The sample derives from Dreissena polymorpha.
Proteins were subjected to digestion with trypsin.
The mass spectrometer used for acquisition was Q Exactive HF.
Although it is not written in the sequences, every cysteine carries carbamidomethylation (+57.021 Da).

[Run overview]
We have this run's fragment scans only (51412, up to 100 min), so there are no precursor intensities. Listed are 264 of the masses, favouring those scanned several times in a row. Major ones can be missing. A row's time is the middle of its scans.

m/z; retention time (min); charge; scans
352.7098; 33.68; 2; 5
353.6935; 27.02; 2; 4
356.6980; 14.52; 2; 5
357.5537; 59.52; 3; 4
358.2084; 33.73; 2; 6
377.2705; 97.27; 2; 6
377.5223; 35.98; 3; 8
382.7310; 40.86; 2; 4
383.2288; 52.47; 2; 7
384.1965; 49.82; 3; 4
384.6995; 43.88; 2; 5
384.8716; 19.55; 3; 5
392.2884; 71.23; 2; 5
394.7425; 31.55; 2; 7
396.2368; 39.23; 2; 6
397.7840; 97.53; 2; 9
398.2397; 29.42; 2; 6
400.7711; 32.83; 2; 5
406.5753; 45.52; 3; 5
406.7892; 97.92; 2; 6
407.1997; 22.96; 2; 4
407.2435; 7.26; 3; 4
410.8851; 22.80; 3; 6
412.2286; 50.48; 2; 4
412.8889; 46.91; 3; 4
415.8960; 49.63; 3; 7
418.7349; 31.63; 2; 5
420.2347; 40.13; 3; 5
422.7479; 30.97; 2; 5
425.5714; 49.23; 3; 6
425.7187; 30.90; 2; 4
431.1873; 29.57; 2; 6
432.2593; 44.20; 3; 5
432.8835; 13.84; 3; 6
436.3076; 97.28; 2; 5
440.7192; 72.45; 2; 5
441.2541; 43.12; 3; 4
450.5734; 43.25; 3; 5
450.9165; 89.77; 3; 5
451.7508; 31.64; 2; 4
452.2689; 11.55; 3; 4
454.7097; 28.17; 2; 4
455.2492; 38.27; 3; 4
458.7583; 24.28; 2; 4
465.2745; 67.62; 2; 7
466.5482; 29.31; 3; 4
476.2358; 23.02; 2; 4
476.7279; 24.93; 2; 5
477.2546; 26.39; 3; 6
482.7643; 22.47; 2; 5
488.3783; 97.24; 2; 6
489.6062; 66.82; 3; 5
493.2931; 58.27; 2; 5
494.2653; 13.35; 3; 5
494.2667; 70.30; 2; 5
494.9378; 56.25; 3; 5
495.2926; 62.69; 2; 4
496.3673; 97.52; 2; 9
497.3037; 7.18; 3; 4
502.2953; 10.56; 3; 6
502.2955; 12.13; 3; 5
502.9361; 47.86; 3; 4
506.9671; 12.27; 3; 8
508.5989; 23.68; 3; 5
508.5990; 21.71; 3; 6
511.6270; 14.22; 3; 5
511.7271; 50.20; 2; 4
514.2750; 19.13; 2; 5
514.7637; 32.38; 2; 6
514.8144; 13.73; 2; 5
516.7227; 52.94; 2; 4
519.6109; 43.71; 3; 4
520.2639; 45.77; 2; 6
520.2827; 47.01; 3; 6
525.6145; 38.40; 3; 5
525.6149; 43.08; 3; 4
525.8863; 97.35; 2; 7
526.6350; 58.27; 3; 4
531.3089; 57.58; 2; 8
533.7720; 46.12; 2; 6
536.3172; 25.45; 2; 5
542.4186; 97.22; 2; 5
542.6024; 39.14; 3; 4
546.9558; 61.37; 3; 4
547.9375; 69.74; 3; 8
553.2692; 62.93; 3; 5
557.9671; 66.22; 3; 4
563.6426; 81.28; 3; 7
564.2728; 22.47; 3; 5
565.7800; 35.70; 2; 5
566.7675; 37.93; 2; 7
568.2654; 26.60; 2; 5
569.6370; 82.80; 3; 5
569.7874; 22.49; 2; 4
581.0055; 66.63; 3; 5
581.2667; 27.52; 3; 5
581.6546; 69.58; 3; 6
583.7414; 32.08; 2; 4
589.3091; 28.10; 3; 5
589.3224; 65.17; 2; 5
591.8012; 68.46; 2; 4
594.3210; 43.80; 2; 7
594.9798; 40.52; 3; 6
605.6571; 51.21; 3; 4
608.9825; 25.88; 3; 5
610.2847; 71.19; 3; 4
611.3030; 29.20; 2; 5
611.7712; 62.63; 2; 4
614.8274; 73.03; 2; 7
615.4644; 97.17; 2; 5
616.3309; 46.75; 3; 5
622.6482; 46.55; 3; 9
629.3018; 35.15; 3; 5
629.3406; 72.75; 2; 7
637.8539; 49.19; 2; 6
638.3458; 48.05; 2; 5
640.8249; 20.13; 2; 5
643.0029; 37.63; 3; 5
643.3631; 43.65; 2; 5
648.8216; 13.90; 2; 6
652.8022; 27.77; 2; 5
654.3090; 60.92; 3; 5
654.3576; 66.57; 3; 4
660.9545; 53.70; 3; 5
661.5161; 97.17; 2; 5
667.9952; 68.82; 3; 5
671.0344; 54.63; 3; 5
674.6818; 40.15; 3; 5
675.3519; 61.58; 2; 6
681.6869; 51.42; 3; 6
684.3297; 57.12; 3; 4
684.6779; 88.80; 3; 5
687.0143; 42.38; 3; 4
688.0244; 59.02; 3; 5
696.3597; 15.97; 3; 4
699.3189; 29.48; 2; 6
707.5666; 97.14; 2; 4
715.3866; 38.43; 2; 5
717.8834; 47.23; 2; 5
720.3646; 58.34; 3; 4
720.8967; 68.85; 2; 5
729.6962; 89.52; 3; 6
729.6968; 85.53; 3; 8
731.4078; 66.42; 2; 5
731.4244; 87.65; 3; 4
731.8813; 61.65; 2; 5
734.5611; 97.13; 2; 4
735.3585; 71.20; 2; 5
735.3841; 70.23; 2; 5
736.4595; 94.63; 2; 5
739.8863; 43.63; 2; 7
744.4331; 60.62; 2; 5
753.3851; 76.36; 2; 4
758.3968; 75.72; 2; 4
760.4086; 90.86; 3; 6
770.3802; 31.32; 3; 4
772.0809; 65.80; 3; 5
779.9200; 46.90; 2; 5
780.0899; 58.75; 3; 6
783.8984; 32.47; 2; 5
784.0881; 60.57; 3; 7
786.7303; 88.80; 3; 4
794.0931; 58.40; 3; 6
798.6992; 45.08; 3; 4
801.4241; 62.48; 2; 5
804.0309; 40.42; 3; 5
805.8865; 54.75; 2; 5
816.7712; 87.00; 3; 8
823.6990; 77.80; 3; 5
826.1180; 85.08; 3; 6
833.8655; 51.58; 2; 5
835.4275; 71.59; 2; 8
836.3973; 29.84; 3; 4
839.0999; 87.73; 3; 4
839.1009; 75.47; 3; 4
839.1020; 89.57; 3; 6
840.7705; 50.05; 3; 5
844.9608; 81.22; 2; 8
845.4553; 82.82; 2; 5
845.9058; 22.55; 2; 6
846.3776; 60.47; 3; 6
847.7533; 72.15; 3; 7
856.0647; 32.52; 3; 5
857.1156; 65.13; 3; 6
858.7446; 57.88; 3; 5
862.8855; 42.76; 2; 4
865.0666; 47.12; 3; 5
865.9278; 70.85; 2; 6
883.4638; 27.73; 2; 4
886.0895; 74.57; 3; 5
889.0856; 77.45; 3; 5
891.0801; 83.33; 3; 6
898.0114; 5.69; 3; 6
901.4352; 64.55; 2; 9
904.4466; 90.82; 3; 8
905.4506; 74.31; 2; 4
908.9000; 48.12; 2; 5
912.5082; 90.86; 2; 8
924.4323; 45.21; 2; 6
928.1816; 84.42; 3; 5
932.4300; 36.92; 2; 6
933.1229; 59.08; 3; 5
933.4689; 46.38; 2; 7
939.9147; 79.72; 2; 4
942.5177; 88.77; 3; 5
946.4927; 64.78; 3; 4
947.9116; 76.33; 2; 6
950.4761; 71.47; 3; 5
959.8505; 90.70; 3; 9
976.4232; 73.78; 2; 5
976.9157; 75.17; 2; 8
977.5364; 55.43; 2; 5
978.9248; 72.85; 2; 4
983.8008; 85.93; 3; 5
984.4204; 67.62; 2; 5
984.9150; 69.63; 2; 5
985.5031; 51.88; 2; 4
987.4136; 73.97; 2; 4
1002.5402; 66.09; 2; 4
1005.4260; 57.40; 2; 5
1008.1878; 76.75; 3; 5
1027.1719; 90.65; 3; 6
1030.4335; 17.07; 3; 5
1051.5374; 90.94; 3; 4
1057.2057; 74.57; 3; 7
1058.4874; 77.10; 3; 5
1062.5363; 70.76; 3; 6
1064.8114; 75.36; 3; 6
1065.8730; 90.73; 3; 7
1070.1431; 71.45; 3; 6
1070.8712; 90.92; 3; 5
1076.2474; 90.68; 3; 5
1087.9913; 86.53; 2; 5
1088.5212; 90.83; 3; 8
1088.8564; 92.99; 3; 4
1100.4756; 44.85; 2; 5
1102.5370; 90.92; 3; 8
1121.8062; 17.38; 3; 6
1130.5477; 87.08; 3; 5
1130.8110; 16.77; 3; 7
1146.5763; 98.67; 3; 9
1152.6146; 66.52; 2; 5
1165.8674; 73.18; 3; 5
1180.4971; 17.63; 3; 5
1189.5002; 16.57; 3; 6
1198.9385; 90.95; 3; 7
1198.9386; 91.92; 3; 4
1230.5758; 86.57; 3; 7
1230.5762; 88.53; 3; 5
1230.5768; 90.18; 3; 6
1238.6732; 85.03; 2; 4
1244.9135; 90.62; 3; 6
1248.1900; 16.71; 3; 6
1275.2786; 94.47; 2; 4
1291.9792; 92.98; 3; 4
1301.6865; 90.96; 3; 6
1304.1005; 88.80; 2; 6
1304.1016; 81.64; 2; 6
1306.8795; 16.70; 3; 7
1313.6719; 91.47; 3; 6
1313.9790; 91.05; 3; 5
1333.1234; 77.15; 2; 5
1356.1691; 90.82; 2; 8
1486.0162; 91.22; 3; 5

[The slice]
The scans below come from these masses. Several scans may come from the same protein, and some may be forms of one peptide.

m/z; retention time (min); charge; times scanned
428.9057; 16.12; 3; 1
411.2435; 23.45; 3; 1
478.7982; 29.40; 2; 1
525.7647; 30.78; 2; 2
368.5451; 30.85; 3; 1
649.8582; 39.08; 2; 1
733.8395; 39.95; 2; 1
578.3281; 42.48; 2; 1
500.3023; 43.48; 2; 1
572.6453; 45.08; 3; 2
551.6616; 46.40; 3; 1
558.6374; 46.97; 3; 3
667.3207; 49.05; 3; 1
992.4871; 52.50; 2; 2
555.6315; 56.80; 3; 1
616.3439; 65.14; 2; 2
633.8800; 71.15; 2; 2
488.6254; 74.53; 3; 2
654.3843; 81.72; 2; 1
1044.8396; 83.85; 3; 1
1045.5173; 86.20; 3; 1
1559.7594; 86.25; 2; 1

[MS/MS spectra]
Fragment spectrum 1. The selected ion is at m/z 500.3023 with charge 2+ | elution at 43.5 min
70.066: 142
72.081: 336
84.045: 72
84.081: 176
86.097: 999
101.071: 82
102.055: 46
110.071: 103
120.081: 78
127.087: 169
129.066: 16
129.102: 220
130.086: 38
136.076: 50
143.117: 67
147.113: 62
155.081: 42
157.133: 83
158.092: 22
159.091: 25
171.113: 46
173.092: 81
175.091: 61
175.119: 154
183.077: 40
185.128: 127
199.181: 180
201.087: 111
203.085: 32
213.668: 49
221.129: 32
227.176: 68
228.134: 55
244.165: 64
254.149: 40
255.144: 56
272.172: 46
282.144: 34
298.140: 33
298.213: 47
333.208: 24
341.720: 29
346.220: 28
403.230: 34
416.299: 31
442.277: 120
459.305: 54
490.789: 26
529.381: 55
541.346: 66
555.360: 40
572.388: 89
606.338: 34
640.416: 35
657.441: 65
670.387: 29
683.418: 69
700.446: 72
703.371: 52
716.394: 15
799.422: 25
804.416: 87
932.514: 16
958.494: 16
Best candidate: EAVQLLK[Carbamyl]R
Confidence: 0.90
Explained peaks: 72.081 -> V immonium; 84.045 -> E-H2O immonium; 86.097 -> L/I immonium; 101.071 -> Q immonium; 102.055 -> a1; 143.117 -> int. AV-CO; 158.092 -> y1-NH3; 171.113 -> int. AV; 173.092 -> a2; 175.119 -> y1; 183.077 -> b2-H2O; 199.181 -> int. LL-CO; 201.087 -> b2; 227.176 -> int. LL; 228.134 -> int. VQ; 282.144 -> b3-H2O; 346.220 -> y2; 442.277 -> y3-NH3; 459.305 -> y3; 555.360 -> y4-NH3; 572.388 -> y4; 683.418 -> y5-NH3; 700.446 -> y5

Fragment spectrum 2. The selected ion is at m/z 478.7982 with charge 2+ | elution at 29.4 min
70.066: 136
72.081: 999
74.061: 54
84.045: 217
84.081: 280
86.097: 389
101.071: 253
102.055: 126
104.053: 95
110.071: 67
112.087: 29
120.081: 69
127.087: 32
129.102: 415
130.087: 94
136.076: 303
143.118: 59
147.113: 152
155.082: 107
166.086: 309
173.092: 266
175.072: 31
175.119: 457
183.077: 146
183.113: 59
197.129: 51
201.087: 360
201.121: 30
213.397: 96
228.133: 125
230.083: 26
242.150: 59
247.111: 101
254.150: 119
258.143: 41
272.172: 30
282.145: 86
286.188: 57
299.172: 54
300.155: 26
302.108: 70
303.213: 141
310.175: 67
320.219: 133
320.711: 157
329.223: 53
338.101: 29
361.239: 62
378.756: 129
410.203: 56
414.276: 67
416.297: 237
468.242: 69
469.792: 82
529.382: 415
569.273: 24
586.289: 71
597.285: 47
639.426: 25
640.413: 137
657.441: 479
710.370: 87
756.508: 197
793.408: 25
Relative to scan 1, the neutral mass is about 43.01 Da lighter. Shared peaks include that scan's b2 and y1. Shifted by that mass: that scan's y2 to 303.213, y3 to 416.297, y4 to 529.382, y5 to 657.441.
Best candidate: EAVQLLKR
Confidence: 0.99
Explained peaks: 72.081 -> V immonium; 84.045 -> E-H2O immonium; 84.081 -> K-NH3 immonium; 86.097 -> L/I immonium; 101.071 -> Q immonium; 102.055 -> a1; 112.087 -> R-NH3 immonium; 173.092 -> a2; 175.119 -> y1; 183.077 -> b2-H2O; 201.087 -> b2; 228.133 -> int. VQ; 242.150 -> int. QL; 282.145 -> b3-H2O; 286.188 -> y2-NH3; 299.172 -> int. AVQ; 300.155 -> b3; 303.213 -> y2; 320.711 -> y5-NH3++; 329.223 -> y5++; 378.756 -> y6++; 410.203 -> b4-H2O; 414.276 -> y7++; 416.297 -> y3; 469.792 -> parent-H2O++; 529.382 -> y4; 640.413 -> y5-NH3; 657.441 -> y5; 756.508 -> y6

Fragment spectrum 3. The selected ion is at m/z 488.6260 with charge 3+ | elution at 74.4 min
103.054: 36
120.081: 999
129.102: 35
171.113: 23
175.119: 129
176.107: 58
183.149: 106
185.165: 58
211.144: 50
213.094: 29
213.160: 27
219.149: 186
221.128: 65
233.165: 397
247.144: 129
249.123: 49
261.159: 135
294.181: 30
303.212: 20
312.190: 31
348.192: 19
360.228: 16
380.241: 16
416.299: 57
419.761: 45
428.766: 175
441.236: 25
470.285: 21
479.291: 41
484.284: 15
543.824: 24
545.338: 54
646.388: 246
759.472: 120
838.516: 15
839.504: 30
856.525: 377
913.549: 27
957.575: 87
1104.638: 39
Best candidate: FLVFTPLTELKR
Confidence: 0.99
Explained peaks: 120.081 -> F immonium; 175.119 -> y1; 183.149 -> int. PL-CO; 185.165 -> int. LV-CO; 211.144 -> int. PL; 213.160 -> int. LV; 219.149 -> int. VF-CO; 221.128 -> int. FT-CO; 233.165 -> a2; 247.144 -> int. VF; 249.123 -> int. FT; 261.159 -> b2; 294.181 -> int. TPL-H2O; 303.212 -> y2; 312.190 -> int. TPL; 348.192 -> int. VFT; 360.228 -> b3; 380.241 -> y6++; 416.299 -> y3; 419.761 -> y7-H2O++; 428.766 -> y7++; 441.236 -> int. PLTE; 470.285 -> y8-H2O++; 479.291 -> y8++; 543.824 -> y9-H2O++; 545.338 -> y4; 646.388 -> y5; 759.472 -> y6; 838.516 -> y7-H2O; 839.504 -> y7-NH3; 856.525 -> y7; 957.575 -> y8; 1104.638 -> y9

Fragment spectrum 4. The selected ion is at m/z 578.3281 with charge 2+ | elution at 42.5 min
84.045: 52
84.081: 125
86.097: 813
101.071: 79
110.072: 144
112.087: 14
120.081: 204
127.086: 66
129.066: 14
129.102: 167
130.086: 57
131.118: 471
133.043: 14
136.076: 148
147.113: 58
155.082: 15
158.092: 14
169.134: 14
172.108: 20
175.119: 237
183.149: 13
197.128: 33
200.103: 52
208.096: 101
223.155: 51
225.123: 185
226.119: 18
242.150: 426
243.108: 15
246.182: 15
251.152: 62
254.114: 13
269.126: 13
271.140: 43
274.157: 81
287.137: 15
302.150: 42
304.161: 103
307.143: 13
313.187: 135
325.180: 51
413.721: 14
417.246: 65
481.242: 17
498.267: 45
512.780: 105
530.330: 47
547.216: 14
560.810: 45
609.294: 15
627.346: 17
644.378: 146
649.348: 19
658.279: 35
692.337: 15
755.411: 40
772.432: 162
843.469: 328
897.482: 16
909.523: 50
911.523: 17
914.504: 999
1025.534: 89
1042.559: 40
Best candidate: LQAAQNLIER
Confidence: 0.99
Explained peaks: 84.045 -> E-H2O immonium; 86.097 -> L/I immonium; 101.071 -> Q immonium; 112.087 -> R-NH3 immonium; 158.092 -> y1-NH3; 172.108 -> int. QA-CO; 175.119 -> y1; 200.103 -> int. QA; 225.123 -> b2-NH3; 242.150 -> b2; 243.108 -> int. QN; 271.140 -> int. QAA; 287.137 -> y2-NH3; 304.161 -> y2; 313.187 -> b3; 413.721 -> y7-NH3++; 417.246 -> y3; 512.780 -> y9-H2O++; 530.330 -> y4; 609.294 -> b6-NH3; 627.346 -> y5-NH3; 644.378 -> y5; 755.411 -> y6-NH3; 772.432 -> y6; 843.469 -> y7; 897.482 -> y8-NH3; 914.504 -> y8; 1025.534 -> y9-NH3; 1042.559 -> y9

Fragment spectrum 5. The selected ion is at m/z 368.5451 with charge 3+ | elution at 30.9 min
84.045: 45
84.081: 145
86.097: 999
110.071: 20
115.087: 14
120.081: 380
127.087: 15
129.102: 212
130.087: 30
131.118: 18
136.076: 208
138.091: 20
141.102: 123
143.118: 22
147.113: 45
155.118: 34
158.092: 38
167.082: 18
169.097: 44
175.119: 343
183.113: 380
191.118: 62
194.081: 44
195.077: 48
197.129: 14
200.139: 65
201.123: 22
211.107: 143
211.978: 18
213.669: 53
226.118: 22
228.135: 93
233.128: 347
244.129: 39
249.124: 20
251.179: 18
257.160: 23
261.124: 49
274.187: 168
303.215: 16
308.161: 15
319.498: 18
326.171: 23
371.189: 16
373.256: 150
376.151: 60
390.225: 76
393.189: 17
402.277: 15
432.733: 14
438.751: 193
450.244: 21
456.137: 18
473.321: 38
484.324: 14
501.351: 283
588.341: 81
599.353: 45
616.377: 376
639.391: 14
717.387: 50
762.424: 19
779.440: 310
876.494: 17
Best candidate: LNPYDKVVR
Confidence: 0.99
Explained peaks: 84.081 -> K-NH3 immonium; 86.097 -> L/I immonium; 136.076 -> Y immonium; 158.092 -> y1-NH3; 175.119 -> y1; 200.139 -> a2; 211.107 -> b2-NH3; 228.135 -> b2; 233.128 -> int. PY-CO; 244.129 -> int. DK; 251.179 -> y4++; 257.160 -> y2-NH3; 261.124 -> int. PY; 274.187 -> y2; 308.161 -> b3-NH3; 373.256 -> y3; 376.151 -> int. PYD; 390.225 -> y6++; 438.751 -> y7++; 484.324 -> y4-NH3; 501.351 -> y4; 599.353 -> y5-NH3; 616.377 -> y5; 779.440 -> y6; 876.494 -> y7

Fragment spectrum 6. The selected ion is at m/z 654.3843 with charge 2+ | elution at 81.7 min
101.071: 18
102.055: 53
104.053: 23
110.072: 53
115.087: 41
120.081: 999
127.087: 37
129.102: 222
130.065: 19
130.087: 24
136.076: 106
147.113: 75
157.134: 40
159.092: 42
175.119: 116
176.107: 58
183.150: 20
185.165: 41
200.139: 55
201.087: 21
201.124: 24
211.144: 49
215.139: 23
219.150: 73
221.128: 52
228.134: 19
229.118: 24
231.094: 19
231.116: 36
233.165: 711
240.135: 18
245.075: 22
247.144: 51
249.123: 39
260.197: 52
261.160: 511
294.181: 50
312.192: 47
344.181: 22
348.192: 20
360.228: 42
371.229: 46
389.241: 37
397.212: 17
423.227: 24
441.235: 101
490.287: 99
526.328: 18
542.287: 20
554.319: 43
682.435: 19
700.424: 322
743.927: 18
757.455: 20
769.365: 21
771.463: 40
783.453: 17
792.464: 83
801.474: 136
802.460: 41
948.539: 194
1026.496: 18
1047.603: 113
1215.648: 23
Relative to scan 3, this peptide measures about 156.10 Da lighter. Recurring here: that scan's b2 and b3. Shifted by that mass: that scan's y2 to 147.113 (y1 here), y3 to 260.197 (y2 here), y4 to 389.241 (y3 here), y5 to 490.287 (y4 here), y7 to 700.424 (y6 here).
Best candidate: FLVFTPLTELK
Confidence: 0.99
Explained peaks: 102.055 -> E immonium; 120.081 -> F immonium; 129.102 -> y1-H2O; 130.087 -> y1-NH3; 147.113 -> y1; 183.150 -> int. PL-CO; 211.144 -> int. PL; 215.139 -> int. LT; 219.150 -> int. VF-CO; 221.128 -> int. FT-CO; 233.165 -> a2; 247.144 -> int. VF; 249.123 -> int. FT; 260.197 -> y2; 261.160 -> b2; 294.181 -> int. TPL-H2O; 312.192 -> int. TPL; 344.181 -> int. LTE; 348.192 -> int. VFT; 360.228 -> b3; 371.229 -> y3-H2O; 389.241 -> y3; 441.235 -> int. PLTE; 490.287 -> y4; 554.319 -> int. PLTEL; 700.424 -> y6; 801.474 -> y7; 948.539 -> y8; 1047.603 -> y9

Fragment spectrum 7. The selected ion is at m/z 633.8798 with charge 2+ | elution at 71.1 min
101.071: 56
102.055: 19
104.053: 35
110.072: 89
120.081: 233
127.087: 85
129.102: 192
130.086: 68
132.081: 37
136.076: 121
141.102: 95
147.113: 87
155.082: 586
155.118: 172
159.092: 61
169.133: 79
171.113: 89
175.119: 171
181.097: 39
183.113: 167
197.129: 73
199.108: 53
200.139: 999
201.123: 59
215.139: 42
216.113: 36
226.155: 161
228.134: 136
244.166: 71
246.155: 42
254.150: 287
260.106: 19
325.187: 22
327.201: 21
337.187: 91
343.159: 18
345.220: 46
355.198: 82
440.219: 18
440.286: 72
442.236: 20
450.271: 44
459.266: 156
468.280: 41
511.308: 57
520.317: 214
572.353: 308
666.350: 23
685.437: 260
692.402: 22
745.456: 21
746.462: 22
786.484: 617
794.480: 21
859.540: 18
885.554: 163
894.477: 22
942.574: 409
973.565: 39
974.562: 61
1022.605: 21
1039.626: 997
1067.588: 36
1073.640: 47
Best candidate: NIPGVTLLNVAR
Confidence: 0.99
Explained peaks: 127.087 -> int. PG-CO; 155.082 -> int. PG; 171.113 -> int. VA; 175.119 -> y1; 183.113 -> int. VT-H2O; 197.129 -> int. TL-H2O; 200.139 -> a2; 201.123 -> int. VT; 215.139 -> int. TL; 228.134 -> b2; 246.155 -> y2; 254.150 -> int. PGV; 325.187 -> b3; 327.201 -> int. LNV; 345.220 -> y3; 355.198 -> int. PGVT; 440.286 -> int. LLNV; 459.266 -> y4; 468.280 -> int. PGVTL; 511.308 -> y10-H2O++; 520.317 -> y10++; 572.353 -> y5; 685.437 -> y6; 786.484 -> y7; 885.554 -> y8; 942.574 -> y9; 1022.605 -> y10-NH3; 1039.626 -> y10

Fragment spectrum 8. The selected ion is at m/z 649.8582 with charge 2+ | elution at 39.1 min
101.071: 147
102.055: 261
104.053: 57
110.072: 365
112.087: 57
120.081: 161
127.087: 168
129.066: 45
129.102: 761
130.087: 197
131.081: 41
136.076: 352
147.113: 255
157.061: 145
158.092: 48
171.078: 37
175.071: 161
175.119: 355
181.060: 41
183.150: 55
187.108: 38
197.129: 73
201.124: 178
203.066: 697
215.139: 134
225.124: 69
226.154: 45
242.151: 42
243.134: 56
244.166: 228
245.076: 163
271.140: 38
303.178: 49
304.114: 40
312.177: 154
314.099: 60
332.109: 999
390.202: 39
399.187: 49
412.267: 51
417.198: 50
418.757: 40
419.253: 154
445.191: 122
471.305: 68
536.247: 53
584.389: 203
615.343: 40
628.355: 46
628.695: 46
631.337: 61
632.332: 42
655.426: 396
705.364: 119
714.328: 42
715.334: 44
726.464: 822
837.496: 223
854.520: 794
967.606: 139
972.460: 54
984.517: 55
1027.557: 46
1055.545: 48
Best candidate: SDEIQAALRAPK
Confidence: 0.99
Explained peaks: 101.071 -> Q immonium; 102.055 -> E immonium; 112.087 -> R-NH3 immonium; 129.102 -> y1-H2O; 130.087 -> y1-NH3; 147.113 -> y1; 175.071 -> a2; 203.066 -> b2; 215.139 -> int. EI-CO; 225.124 -> int. EI-H2O; 226.154 -> y2-H2O; 242.151 -> int. IQ; 243.134 -> int. EI; 244.166 -> y2; 245.076 -> int. DE; 271.140 -> int. QAA; 304.114 -> a3; 314.099 -> b3-H2O; 332.109 -> b3; 412.267 -> int. AALR; 417.198 -> a4; 419.253 -> y8-NH3++; 445.191 -> b4; 471.305 -> y4; 584.389 -> y5; 655.426 -> y6; 715.334 -> b7; 726.464 -> y7; 837.496 -> y8-NH3; 854.520 -> y8; 967.606 -> y9; 984.517 -> b9; 1027.557 -> a10; 1055.545 -> b10

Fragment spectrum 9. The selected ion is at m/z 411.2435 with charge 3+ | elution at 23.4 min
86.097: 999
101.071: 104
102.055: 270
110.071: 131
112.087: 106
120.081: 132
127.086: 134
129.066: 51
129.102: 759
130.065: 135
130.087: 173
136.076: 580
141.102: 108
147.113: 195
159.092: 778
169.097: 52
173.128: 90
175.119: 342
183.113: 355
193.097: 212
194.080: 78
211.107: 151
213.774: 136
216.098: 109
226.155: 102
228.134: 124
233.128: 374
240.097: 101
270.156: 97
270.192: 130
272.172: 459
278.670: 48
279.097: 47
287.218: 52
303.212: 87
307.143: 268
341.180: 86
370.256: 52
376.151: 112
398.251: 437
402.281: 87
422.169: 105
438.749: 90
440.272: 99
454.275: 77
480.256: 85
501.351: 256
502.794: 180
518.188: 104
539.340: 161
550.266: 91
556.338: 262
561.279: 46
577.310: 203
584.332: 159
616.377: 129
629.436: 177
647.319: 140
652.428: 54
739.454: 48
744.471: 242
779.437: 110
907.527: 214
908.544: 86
Compared with scan 5, the neutral mass is about 128.10 Da heavier. The peaks in common include that scan's b2. Moved by the same mass: scan 5's y1 to 303.212 (y2 here), y2 to 402.281 (y3 here), y3 to 501.351 (y4 here), y4 to 629.436 (y5 here), y5 to 744.471 (y6 here).
Best candidate: LNPYDKVVRK
Confidence: 0.99
Explained peaks: 86.097 -> L/I immonium; 112.087 -> R-NH3 immonium; 129.102 -> y1-H2O; 130.087 -> y1-NH3; 136.076 -> Y immonium; 147.113 -> y1; 211.107 -> b2-NH3; 228.134 -> b2; 303.212 -> y2; 376.151 -> int. PYD; 402.281 -> y3; 454.275 -> y7++; 501.351 -> y4; 502.794 -> y8++; 629.436 -> y5; 744.471 -> y6; 907.527 -> y7

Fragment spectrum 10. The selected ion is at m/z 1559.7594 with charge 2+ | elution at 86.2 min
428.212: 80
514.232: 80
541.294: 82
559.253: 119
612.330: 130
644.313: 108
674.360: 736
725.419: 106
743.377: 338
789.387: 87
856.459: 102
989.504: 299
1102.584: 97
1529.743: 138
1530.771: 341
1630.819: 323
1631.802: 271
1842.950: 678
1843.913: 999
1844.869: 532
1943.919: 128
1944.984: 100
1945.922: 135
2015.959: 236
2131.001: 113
Best candidate: MGAEAVLALMDATPDTPACVISLDGNQTVR selected as M+2
Confidence: 0.90
Explained peaks: 559.253 -> b6; 674.360 -> y6; 743.377 -> b8; 789.387 -> y7; 856.459 -> b9; 989.504 -> y9; 1102.584 -> y10; 1630.819 -> y15; 1943.919 -> y18

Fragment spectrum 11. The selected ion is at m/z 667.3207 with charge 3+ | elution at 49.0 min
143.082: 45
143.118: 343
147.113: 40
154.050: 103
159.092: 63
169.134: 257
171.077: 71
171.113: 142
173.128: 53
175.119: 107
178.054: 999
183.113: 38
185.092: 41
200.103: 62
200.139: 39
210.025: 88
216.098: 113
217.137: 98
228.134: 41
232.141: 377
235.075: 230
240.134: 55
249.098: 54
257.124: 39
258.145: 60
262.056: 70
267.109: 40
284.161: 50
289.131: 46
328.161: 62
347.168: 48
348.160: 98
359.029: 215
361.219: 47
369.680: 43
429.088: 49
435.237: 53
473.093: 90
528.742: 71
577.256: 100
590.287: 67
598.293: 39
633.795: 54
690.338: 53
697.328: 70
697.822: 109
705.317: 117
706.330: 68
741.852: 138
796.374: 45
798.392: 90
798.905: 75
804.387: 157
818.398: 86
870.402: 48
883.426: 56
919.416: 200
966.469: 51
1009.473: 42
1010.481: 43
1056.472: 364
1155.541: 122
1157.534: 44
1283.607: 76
Best candidate: AVSM[Oxidation]LAQQVHDNLTEDGR
Confidence: 0.99
Explained peaks: 143.118 -> a2; 171.113 -> b2; 175.119 -> y1; 200.103 -> int. AQ; 200.139 -> int. QV-CO; 228.134 -> int. QV; 232.141 -> y2; 235.075 -> int. SM[Oxidation]; 240.134 -> b3-H2O; 257.124 -> int. QQ; 258.145 -> b3; 289.131 -> y5++; 328.161 -> int. AQQ; 347.168 -> y3; 348.160 -> int. SM[Oxidation]L; 528.742 -> y9++; 577.256 -> y5; 633.795 -> y11-NH3++; 690.338 -> y6; 697.328 -> y12-H2O++; 697.822 -> y12-NH3++; 706.330 -> y12++; 741.852 -> y13++; 798.392 -> y14++; 804.387 -> y7; 818.398 -> b15-H2O++; 919.416 -> y8; 1056.472 -> y9; 1155.541 -> y10; 1283.607 -> y11

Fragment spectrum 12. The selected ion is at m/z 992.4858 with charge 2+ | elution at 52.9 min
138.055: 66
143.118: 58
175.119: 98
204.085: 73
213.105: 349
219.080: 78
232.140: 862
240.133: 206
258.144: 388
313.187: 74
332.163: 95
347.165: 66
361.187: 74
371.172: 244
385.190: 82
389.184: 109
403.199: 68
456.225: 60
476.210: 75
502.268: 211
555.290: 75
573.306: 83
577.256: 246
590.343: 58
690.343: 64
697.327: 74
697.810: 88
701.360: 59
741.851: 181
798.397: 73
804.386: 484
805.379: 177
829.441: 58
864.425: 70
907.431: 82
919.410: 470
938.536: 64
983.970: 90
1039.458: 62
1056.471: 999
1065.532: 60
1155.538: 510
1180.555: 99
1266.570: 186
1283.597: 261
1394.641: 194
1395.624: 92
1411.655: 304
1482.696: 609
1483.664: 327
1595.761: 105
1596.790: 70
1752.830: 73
Compared with scan 11, the neutral mass is about 15.98 Da lighter. Shared peaks include scan 11's y6, y7, y8, y9, y10, y11, y13++ and y14++.
Best candidate: AVSMLAQQVHDNLTEDGR
Confidence: 0.99
Explained peaks: 143.118 -> a2; 175.119 -> y1; 219.080 -> int. SM; 232.140 -> y2; 240.133 -> b3-H2O; 258.144 -> b3; 313.187 -> int. LAQ; 332.163 -> int. SML; 347.165 -> y3; 361.187 -> a4; 371.172 -> b4-H2O; 389.184 -> b4; 403.199 -> int. SMLA; 476.210 -> y4; 502.268 -> b5; 555.290 -> b6-H2O; 573.306 -> b6; 577.256 -> y5; 690.343 -> y6; 697.327 -> y12-H2O++; 697.810 -> y12-NH3++; 701.360 -> b7; 741.851 -> y13++; 798.397 -> y14++; 804.386 -> y7; 907.431 -> y16++; 919.410 -> y8; 983.970 -> parent-NH3++; 1056.471 -> y9; 1155.538 -> y10; 1266.570 -> y11-NH3; 1283.597 -> y11; 1394.641 -> y12-NH3; 1411.655 -> y12; 1482.696 -> y13; 1595.761 -> y14; 1752.830 -> b16

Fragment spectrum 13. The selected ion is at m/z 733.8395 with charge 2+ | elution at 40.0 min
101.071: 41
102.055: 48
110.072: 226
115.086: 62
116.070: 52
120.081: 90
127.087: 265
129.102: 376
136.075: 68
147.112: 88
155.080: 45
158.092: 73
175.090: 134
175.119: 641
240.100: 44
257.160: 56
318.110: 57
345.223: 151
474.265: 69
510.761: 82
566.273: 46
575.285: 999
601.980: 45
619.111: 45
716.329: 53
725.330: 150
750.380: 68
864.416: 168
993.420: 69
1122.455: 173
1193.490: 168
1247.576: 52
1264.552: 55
Best candidate: AMDERNFEEAVR
Confidence: 0.99
Explained peaks: 102.055 -> E immonium; 120.081 -> F immonium; 158.092 -> y1-NH3; 175.090 -> a2; 175.119 -> y1; 257.160 -> y2-NH3; 318.110 -> b3; 345.223 -> y3; 474.265 -> y4; 510.761 -> y8++; 566.273 -> y9-H2O++; 575.285 -> y9++; 725.330 -> parent-NH3++; 750.380 -> y6; 864.416 -> y7; 993.420 -> b8; 1122.455 -> b9; 1193.490 -> b10; 1247.576 -> y10-NH3

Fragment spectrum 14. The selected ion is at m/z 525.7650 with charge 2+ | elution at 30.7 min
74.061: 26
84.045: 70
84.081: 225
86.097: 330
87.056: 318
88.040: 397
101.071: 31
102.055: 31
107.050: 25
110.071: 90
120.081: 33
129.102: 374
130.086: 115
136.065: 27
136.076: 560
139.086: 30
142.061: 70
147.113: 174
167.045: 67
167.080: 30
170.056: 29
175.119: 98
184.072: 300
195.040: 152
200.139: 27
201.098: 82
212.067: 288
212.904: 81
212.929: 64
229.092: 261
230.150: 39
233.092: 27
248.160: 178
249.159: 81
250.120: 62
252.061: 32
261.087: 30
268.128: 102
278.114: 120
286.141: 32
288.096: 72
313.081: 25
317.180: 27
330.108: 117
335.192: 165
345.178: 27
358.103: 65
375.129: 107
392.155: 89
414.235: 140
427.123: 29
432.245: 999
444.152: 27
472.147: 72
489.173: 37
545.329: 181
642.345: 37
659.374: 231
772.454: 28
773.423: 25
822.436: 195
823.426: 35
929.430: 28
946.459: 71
Best candidate: NNYNLPSTK
Confidence: 0.99
Explained peaks: 74.061 -> T immonium; 84.081 -> K-NH3 immonium; 86.097 -> L/I immonium; 87.056 -> a1; 129.102 -> y1-H2O; 130.086 -> y1-NH3; 136.076 -> Y immonium; 147.113 -> y1; 201.098 -> a2; 212.067 -> b2-NH3; 229.092 -> b2; 230.150 -> y2-H2O; 248.160 -> y2; 250.120 -> int. NY-CO; 268.128 -> int. PST-H2O; 278.114 -> int. NY; 286.141 -> int. PST; 317.180 -> y3-H2O; 335.192 -> y3; 375.129 -> b3-NH3; 392.155 -> b3; 414.235 -> y4-H2O; 432.245 -> y4; 489.173 -> b4-NH3; 545.329 -> y5; 642.345 -> y6-NH3; 659.374 -> y6; 822.436 -> y7

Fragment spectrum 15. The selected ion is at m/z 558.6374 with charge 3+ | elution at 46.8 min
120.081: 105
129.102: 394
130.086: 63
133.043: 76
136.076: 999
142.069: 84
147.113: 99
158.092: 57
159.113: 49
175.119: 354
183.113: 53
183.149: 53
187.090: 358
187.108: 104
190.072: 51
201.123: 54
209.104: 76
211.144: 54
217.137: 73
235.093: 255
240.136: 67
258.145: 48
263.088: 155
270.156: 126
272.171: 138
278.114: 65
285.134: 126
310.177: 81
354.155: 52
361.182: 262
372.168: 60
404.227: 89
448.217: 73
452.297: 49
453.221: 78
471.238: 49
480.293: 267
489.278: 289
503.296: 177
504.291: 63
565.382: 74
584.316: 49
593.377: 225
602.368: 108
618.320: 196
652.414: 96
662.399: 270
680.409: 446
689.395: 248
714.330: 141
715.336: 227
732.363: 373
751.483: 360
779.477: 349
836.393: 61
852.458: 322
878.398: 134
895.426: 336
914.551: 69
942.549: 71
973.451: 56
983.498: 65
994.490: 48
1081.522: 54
Best candidate: [Acetyl]-ARPLLSVYNEKGER
Confidence: 0.99
Explained peaks: 136.076 -> Y immonium; 158.092 -> y1-NH3; 159.113 -> int. SV-CO; 175.119 -> y1; 183.113 -> int. LS-H2O; 183.149 -> int. PL-CO; 187.108 -> int. SV; 201.123 -> int. LS; 211.144 -> int. PL; 240.136 -> int. EK-H2O; 258.145 -> int. EK; 270.156 -> b2; 278.114 -> int. YN; 361.182 -> y3; 448.217 -> y7++; 452.297 -> a4; 480.293 -> b4; 489.278 -> y4; 565.382 -> a5; 584.316 -> b10-H2O++; 593.377 -> b5; 618.320 -> y5; 652.414 -> a6; 662.399 -> b6-H2O; 680.409 -> b6; 715.336 -> y6-NH3; 732.363 -> y6; 751.483 -> a7; 779.477 -> b7; 878.398 -> y7-NH3; 895.426 -> y7; 914.551 -> a8; 942.549 -> b8; 994.490 -> y8; 1081.522 -> y9

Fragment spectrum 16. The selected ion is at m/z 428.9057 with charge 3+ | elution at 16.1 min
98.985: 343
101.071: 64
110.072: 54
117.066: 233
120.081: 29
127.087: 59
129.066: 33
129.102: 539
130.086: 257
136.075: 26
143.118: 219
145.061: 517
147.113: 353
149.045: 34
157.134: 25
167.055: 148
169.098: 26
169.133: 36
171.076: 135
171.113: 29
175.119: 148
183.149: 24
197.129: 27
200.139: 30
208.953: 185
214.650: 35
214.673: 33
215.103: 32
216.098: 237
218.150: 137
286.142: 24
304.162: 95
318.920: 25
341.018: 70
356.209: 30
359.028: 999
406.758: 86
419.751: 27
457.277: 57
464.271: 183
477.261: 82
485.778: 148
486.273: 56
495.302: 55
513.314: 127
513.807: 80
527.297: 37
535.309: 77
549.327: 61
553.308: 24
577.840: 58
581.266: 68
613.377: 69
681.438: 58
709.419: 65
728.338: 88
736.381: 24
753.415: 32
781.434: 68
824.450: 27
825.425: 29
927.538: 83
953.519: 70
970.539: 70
Best candidate: SGAVDAK[Carbamyl]RPAAAK
Confidence: 0.60
Explained peaks: 117.066 -> a2; 129.102 -> y1-H2O; 130.086 -> y1-NH3; 145.061 -> b2; 147.113 -> y1; 200.139 -> y2-H2O; 216.098 -> b3; 218.150 -> y2; 286.142 -> int. AVD; 419.751 -> y8-NH3++; 457.277 -> y5; 477.261 -> y9-NH3++; 485.778 -> y9++; 535.309 -> y10++; 613.377 -> y6; 953.519 -> y9-NH3; 970.539 -> y9

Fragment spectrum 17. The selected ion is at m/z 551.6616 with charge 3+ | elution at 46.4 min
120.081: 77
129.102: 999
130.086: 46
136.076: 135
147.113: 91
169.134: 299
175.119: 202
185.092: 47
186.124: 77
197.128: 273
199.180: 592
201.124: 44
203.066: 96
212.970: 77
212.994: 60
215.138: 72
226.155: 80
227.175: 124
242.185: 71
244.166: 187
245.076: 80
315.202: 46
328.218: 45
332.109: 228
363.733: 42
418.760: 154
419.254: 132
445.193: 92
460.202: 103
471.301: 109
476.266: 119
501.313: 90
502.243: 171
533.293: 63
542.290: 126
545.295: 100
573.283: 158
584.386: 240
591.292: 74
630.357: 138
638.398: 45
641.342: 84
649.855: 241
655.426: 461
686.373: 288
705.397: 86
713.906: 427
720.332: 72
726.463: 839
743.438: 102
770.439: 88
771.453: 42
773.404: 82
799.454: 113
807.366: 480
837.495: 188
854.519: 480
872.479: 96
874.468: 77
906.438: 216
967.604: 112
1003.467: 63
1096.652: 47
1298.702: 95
Compared with scan 8, this peptide measures about 354.26 Da heavier. Shared peaks include that scan's y1, y2, y4, y5, y6, y7, y8 and y9. Shifted by that mass: that scan's b3 to 686.373 (b6 here), b4 to 799.454 (b7 here).
Best candidate: LLKSDEIQAALRAPK
Confidence: 0.99
Explained peaks: 129.102 -> y1-H2O; 130.086 -> y1-NH3; 147.113 -> y1; 169.134 -> b3-H2O++; 199.180 -> a2; 203.066 -> int. SD; 226.155 -> y2-H2O; 227.175 -> b2; 242.185 -> int. LK; 244.166 -> y2; 245.076 -> int. DE; 315.202 -> y3; 328.218 -> y6++; 332.109 -> int. SDE; 363.733 -> y7++; 419.254 -> y8-NH3++; 445.193 -> int. SDEI; 460.202 -> int. KSDE; 471.301 -> y4; 584.386 -> y5; 638.398 -> y6-NH3; 641.342 -> y12-NH3++; 649.855 -> y12++; 655.426 -> y6; 686.373 -> b6; 705.397 -> b13++; 713.906 -> y13++; 726.463 -> y7; 770.439 -> y14++; 799.454 -> b7; 837.495 -> y8-NH3; 854.519 -> y8; 967.604 -> y9; 1096.652 -> y10; 1298.702 -> y12
Looks chimeric with: VPVSEDMLGR/2 at m/z 551.78, with 175.119 -> y1; 197.128 -> b2; 476.266 -> y4; 591.292 -> y5; 720.332 -> y6; 807.366 -> y7; 906.438 -> y8

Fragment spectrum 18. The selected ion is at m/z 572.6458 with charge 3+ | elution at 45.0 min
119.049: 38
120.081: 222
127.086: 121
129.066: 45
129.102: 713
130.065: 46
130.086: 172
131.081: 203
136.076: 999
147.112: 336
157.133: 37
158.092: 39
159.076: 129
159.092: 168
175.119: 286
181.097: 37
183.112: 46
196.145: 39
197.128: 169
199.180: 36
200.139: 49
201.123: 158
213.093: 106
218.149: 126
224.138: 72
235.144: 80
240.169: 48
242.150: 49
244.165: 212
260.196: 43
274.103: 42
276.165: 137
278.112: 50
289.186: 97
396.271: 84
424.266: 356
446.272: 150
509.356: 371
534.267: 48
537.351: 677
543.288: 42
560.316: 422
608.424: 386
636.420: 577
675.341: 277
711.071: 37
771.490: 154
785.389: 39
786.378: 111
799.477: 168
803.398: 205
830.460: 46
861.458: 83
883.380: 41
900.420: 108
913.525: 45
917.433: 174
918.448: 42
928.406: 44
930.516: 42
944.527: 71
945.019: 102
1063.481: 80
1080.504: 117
Best candidate: RGPLIVYNQDNGLTR
Confidence: 0.99
Explained peaks: 136.076 -> Y immonium; 158.092 -> y1-NH3; 175.119 -> y1; 276.165 -> y2; 278.112 -> int. YN; 396.271 -> a4; 424.266 -> b4; 446.272 -> y4; 509.356 -> a5; 537.351 -> b5; 543.288 -> y5-NH3; 560.316 -> y5; 608.424 -> a6; 636.420 -> b6; 675.341 -> y6; 771.490 -> a7; 785.389 -> y7-H2O; 786.378 -> y7-NH3; 799.477 -> b7; 803.398 -> y7; 900.420 -> y8-NH3; 913.525 -> b8; 917.433 -> y8; 1063.481 -> y9-NH3; 1080.504 -> y9

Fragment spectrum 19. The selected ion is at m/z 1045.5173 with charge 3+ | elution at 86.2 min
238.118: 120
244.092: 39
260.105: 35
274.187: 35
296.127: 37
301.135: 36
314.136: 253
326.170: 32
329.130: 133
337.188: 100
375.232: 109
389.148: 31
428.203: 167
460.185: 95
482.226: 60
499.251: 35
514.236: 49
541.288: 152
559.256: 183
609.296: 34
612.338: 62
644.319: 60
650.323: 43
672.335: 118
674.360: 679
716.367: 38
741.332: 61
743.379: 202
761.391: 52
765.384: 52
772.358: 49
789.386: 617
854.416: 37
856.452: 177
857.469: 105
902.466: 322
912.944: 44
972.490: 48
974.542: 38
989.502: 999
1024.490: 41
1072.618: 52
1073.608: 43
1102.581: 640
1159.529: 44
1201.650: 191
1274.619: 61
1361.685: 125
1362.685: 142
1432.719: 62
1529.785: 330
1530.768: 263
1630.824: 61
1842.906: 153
Best candidate: MGAEAVLALM[Oxidation]DATPDTPACVISLDGNQTVR selected as M+2
Confidence: 0.90
Explained peaks: 260.105 -> b3; 274.187 -> y2; 314.136 -> int. TPD; 329.130 -> int. PAC; 375.232 -> y3; 389.148 -> b4; 460.185 -> b5; 482.226 -> int. PDTPA; 559.256 -> b6; 672.335 -> b7; 674.360 -> y6; 743.379 -> b8; 765.384 -> y14++; 772.358 -> y7-NH3; 789.386 -> y7; 856.452 -> b9; 902.466 -> y8; 912.944 -> y17-H2O++; 972.490 -> y18++; 989.502 -> y9; 1102.581 -> y10; 1201.650 -> y11; 1361.685 -> y12; 1362.685 -> y12 iso1; 1432.719 -> y13; 1529.785 -> y14; 1630.824 -> y15; 1842.906 -> y17

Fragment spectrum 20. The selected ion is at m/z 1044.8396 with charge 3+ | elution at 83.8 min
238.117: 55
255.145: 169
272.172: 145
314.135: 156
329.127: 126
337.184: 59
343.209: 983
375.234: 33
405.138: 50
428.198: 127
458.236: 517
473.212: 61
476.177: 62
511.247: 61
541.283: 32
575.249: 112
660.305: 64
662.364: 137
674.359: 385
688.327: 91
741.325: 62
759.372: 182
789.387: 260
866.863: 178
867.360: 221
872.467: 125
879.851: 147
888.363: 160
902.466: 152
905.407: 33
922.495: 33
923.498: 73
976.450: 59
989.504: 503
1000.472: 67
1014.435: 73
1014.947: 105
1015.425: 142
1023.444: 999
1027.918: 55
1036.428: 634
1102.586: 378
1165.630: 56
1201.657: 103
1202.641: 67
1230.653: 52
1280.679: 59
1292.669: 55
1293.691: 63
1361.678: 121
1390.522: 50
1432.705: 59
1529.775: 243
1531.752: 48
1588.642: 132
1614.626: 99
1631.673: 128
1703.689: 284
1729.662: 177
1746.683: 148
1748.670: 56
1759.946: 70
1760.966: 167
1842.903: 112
Best candidate: M[Oxidation]GAEAVLALMDATPDTPACVISLDGNQTVR
Confidence: 0.99
Explained peaks: 314.135 -> int. TPD; 329.127 -> int. PAC; 375.234 -> y3; 405.138 -> b4; 428.198 -> int. PACV; 476.177 -> b5; 541.283 -> int. PACVI; 575.249 -> b6; 674.359 -> y6; 688.327 -> b7; 759.372 -> b8; 789.387 -> y7; 872.467 -> b9; 902.466 -> y8; 989.504 -> y9; 1102.586 -> y10; 1201.657 -> y11; 1361.678 -> y12; 1432.705 -> y13; 1529.775 -> y14; 1842.903 -> y17

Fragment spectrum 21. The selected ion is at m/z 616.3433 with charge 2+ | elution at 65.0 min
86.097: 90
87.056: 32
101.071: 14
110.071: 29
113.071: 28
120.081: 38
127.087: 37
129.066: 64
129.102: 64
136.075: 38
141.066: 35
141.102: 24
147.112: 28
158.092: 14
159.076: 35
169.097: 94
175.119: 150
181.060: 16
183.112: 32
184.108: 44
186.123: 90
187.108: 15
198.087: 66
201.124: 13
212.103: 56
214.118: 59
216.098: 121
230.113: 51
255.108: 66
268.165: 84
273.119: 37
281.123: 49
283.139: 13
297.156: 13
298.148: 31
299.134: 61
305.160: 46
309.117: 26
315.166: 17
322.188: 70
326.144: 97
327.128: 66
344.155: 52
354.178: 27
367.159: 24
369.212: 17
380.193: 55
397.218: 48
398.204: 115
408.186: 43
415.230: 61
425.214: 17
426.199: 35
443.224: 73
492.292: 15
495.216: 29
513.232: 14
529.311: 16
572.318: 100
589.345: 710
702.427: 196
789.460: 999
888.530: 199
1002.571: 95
Best candidate: AGTNVSLPAVFR
Confidence: 0.99
Explained peaks: 86.097 -> L/I immonium; 87.056 -> N immonium; 101.071 -> a2; 120.081 -> F immonium; 129.066 -> b2; 141.066 -> int. GT-H2O; 141.102 -> int. PA-CO; 158.092 -> y1-NH3; 159.076 -> int. GT; 169.097 -> int. PA; 175.119 -> y1; 183.112 -> int. SL-H2O; 186.123 -> int. NV-CO; 187.108 -> int. VS; 198.087 -> int. TN-H2O; 201.124 -> int. SL; 212.103 -> b3-H2O; 214.118 -> int. NV; 216.098 -> int. TN; 230.113 -> b3; 255.108 -> int. GTN-H2O; 268.165 -> int. PAV; 273.119 -> int. GTN; 297.156 -> int. TNV-H2O; 305.160 -> y2-NH3; 315.166 -> int. TNV; 322.188 -> y2; 326.144 -> b4-H2O; 327.128 -> b4-NH3; 344.155 -> b4; 369.212 -> int. SLPA; 415.230 -> a5; 425.214 -> b5-H2O; 426.199 -> b5-NH3; 443.224 -> b5; 492.292 -> y4; 513.232 -> b6-NH3; 572.318 -> y5-NH3; 589.345 -> y5; 702.427 -> y6; 789.460 -> y7; 888.530 -> y8; 1002.571 -> y9

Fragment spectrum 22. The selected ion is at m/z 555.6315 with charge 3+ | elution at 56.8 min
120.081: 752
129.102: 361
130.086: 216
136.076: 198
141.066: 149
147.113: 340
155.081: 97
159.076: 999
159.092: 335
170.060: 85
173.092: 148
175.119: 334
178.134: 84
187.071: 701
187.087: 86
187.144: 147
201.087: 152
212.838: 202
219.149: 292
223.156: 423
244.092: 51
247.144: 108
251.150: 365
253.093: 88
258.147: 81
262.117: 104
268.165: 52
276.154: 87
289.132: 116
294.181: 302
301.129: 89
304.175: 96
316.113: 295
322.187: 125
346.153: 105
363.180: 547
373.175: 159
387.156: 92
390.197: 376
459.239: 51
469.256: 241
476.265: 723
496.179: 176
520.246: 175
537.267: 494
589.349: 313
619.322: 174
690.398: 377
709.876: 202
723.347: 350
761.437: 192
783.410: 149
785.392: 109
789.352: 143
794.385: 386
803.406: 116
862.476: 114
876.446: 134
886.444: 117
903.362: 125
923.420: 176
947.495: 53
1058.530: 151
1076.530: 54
Best candidate: VFTRDPSTATLLGMR
Confidence: 0.99
Explained peaks: 120.081 -> F immonium; 175.119 -> y1; 219.149 -> a2; 247.144 -> b2; 289.132 -> y2-NH3; 346.153 -> y3-NH3; 363.180 -> y3; 459.239 -> y4-NH3; 476.265 -> y4; 589.349 -> y5; 619.322 -> b5; 690.398 -> y6; 709.876 -> y13++; 761.437 -> y7; 783.410 -> y14++; 785.392 -> b7-H2O; 803.406 -> b7; 862.476 -> y8; 886.444 -> b8-H2O; 1058.530 -> b10-H2O; 1076.530 -> b10
Looks chimeric with: HLAFPFYHDQDFK/3 at m/z 555.60, with 147.113 -> y1; 251.150 -> b2; 294.181 -> y2; 322.187 -> b3; 469.256 -> b4; 537.267 -> y4; 789.352 -> y6; 876.446 -> b7

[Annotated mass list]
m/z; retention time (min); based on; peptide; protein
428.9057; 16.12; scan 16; SGAVDAK[Carbamyl]RPAAAK (uncertain); Large ribosomal subunit protein uL4 C-terminal domain-containing protein (A0A9D4QJX5), if the peptide is right
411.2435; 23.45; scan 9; LNPYDKVVRK; Large ribosomal subunit protein uL4 C-terminal domain-containing protein (A0A9D4QJX5)
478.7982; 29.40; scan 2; EAVQLLKR; Large ribosomal subunit protein uL4 C-terminal domain-containing protein (A0A9D4QJX5)
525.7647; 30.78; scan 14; NNYNLPSTK; Large ribosomal subunit protein uL4 C-terminal domain-containing protein (A0A9D4QJX5)
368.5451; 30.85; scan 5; LNPYDKVVR; Large ribosomal subunit protein uL4 C-terminal domain-containing protein (A0A9D4QJX5)
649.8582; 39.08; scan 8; SDEIQAALRAPK; Large ribosomal subunit protein uL4 C-terminal domain-containing protein (A0A9D4QJX5)
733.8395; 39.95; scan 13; AMDERNFEEAVR; ATP-dependent 6-phosphofructokinase (A0A9D4NMT4)
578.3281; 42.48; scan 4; LQAAQNLIER; ATP-dependent 6-phosphofructokinase (A0A9D4NMT4)
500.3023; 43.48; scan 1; EAVQLLK[Carbamyl]R; Large ribosomal subunit protein uL4 C-terminal domain-containing protein (A0A9D4QJX5)
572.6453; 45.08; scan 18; RGPLIVYNQDNGLTR; Large ribosomal subunit protein uL4 C-terminal domain-containing protein (A0A9D4QJX5)
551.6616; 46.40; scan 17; LLKSDEIQAALRAPK; Large ribosomal subunit protein uL4 C-terminal domain-containing protein (A0A9D4QJX5)
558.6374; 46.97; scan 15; [Acetyl]-ARPLLSVYNEKGER; Large ribosomal subunit protein uL4 C-terminal domain-containing protein (A0A9D4QJX5)
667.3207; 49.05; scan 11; AVSM[Oxidation]LAQQVHDNLTEDGR; ATP-dependent 6-phosphofructokinase (A0A9D4NMT4)
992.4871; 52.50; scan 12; AVSMLAQQVHDNLTEDGR; ATP-dependent 6-phosphofructokinase (A0A9D4NMT4)
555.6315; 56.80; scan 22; VFTRDPSTATLLGMR; ATP-dependent 6-phosphofructokinase (A0A9D4NMT4)
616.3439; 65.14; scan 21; AGTNVSLPAVFR; Large ribosomal subunit protein uL4 C-terminal domain-containing protein (A0A9D4QJX5)
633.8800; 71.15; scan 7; NIPGVTLLNVAR; Large ribosomal subunit protein uL4 C-terminal domain-containing protein (A0A9D4QJX5)
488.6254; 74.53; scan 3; FLVFTPLTELKR; ATP-dependent 6-phosphofructokinase (A0A9D4NMT4)
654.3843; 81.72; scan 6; FLVFTPLTELK; ATP-dependent 6-phosphofructokinase (A0A9D4NMT4)
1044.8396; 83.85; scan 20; M[Oxidation]GAEAVLALMDATPDTPACVISLDGNQTVR; ATP-dependent 6-phosphofructokinase (A0A9D4NMT4)
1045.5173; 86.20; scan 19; MGAEAVLALM[Oxidation]DATPDTPACVISLDGNQTVR selected as M+2; ATP-dependent 6-phosphofructokinase (A0A9D4NMT4)
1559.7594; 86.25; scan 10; MGAEAVLALMDATPDTPACVISLDGNQTVR selected as M+2; ATP-dependent 6-phosphofructokinase (A0A9D4NMT4)

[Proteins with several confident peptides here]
- Scans 1, 2, 5, 7, 8, 9, 14, 15, 17, 18 and 21: 10 peptides of Large ribosomal subunit protein uL4 C-terminal domain-containing protein (DPMN_106586, A0A9D4QJX5). These scans cover residues 2-27, 164-171, 203-217, 221-232, 273-281, 290-304 and 326-335 of its 382 residues. Scan 16 may belong here too.
- Scans 3, 4, 6, 10, 11, 12, 13, 19, 20 and 22: 7 peptides of ATP-dependent 6-phosphofructokinase (DPMN_022614, A0A9D4NMT4). These scans cover residues 115-124, 332-361, 377-388, 718-750 and 753-764 of its 813 residues.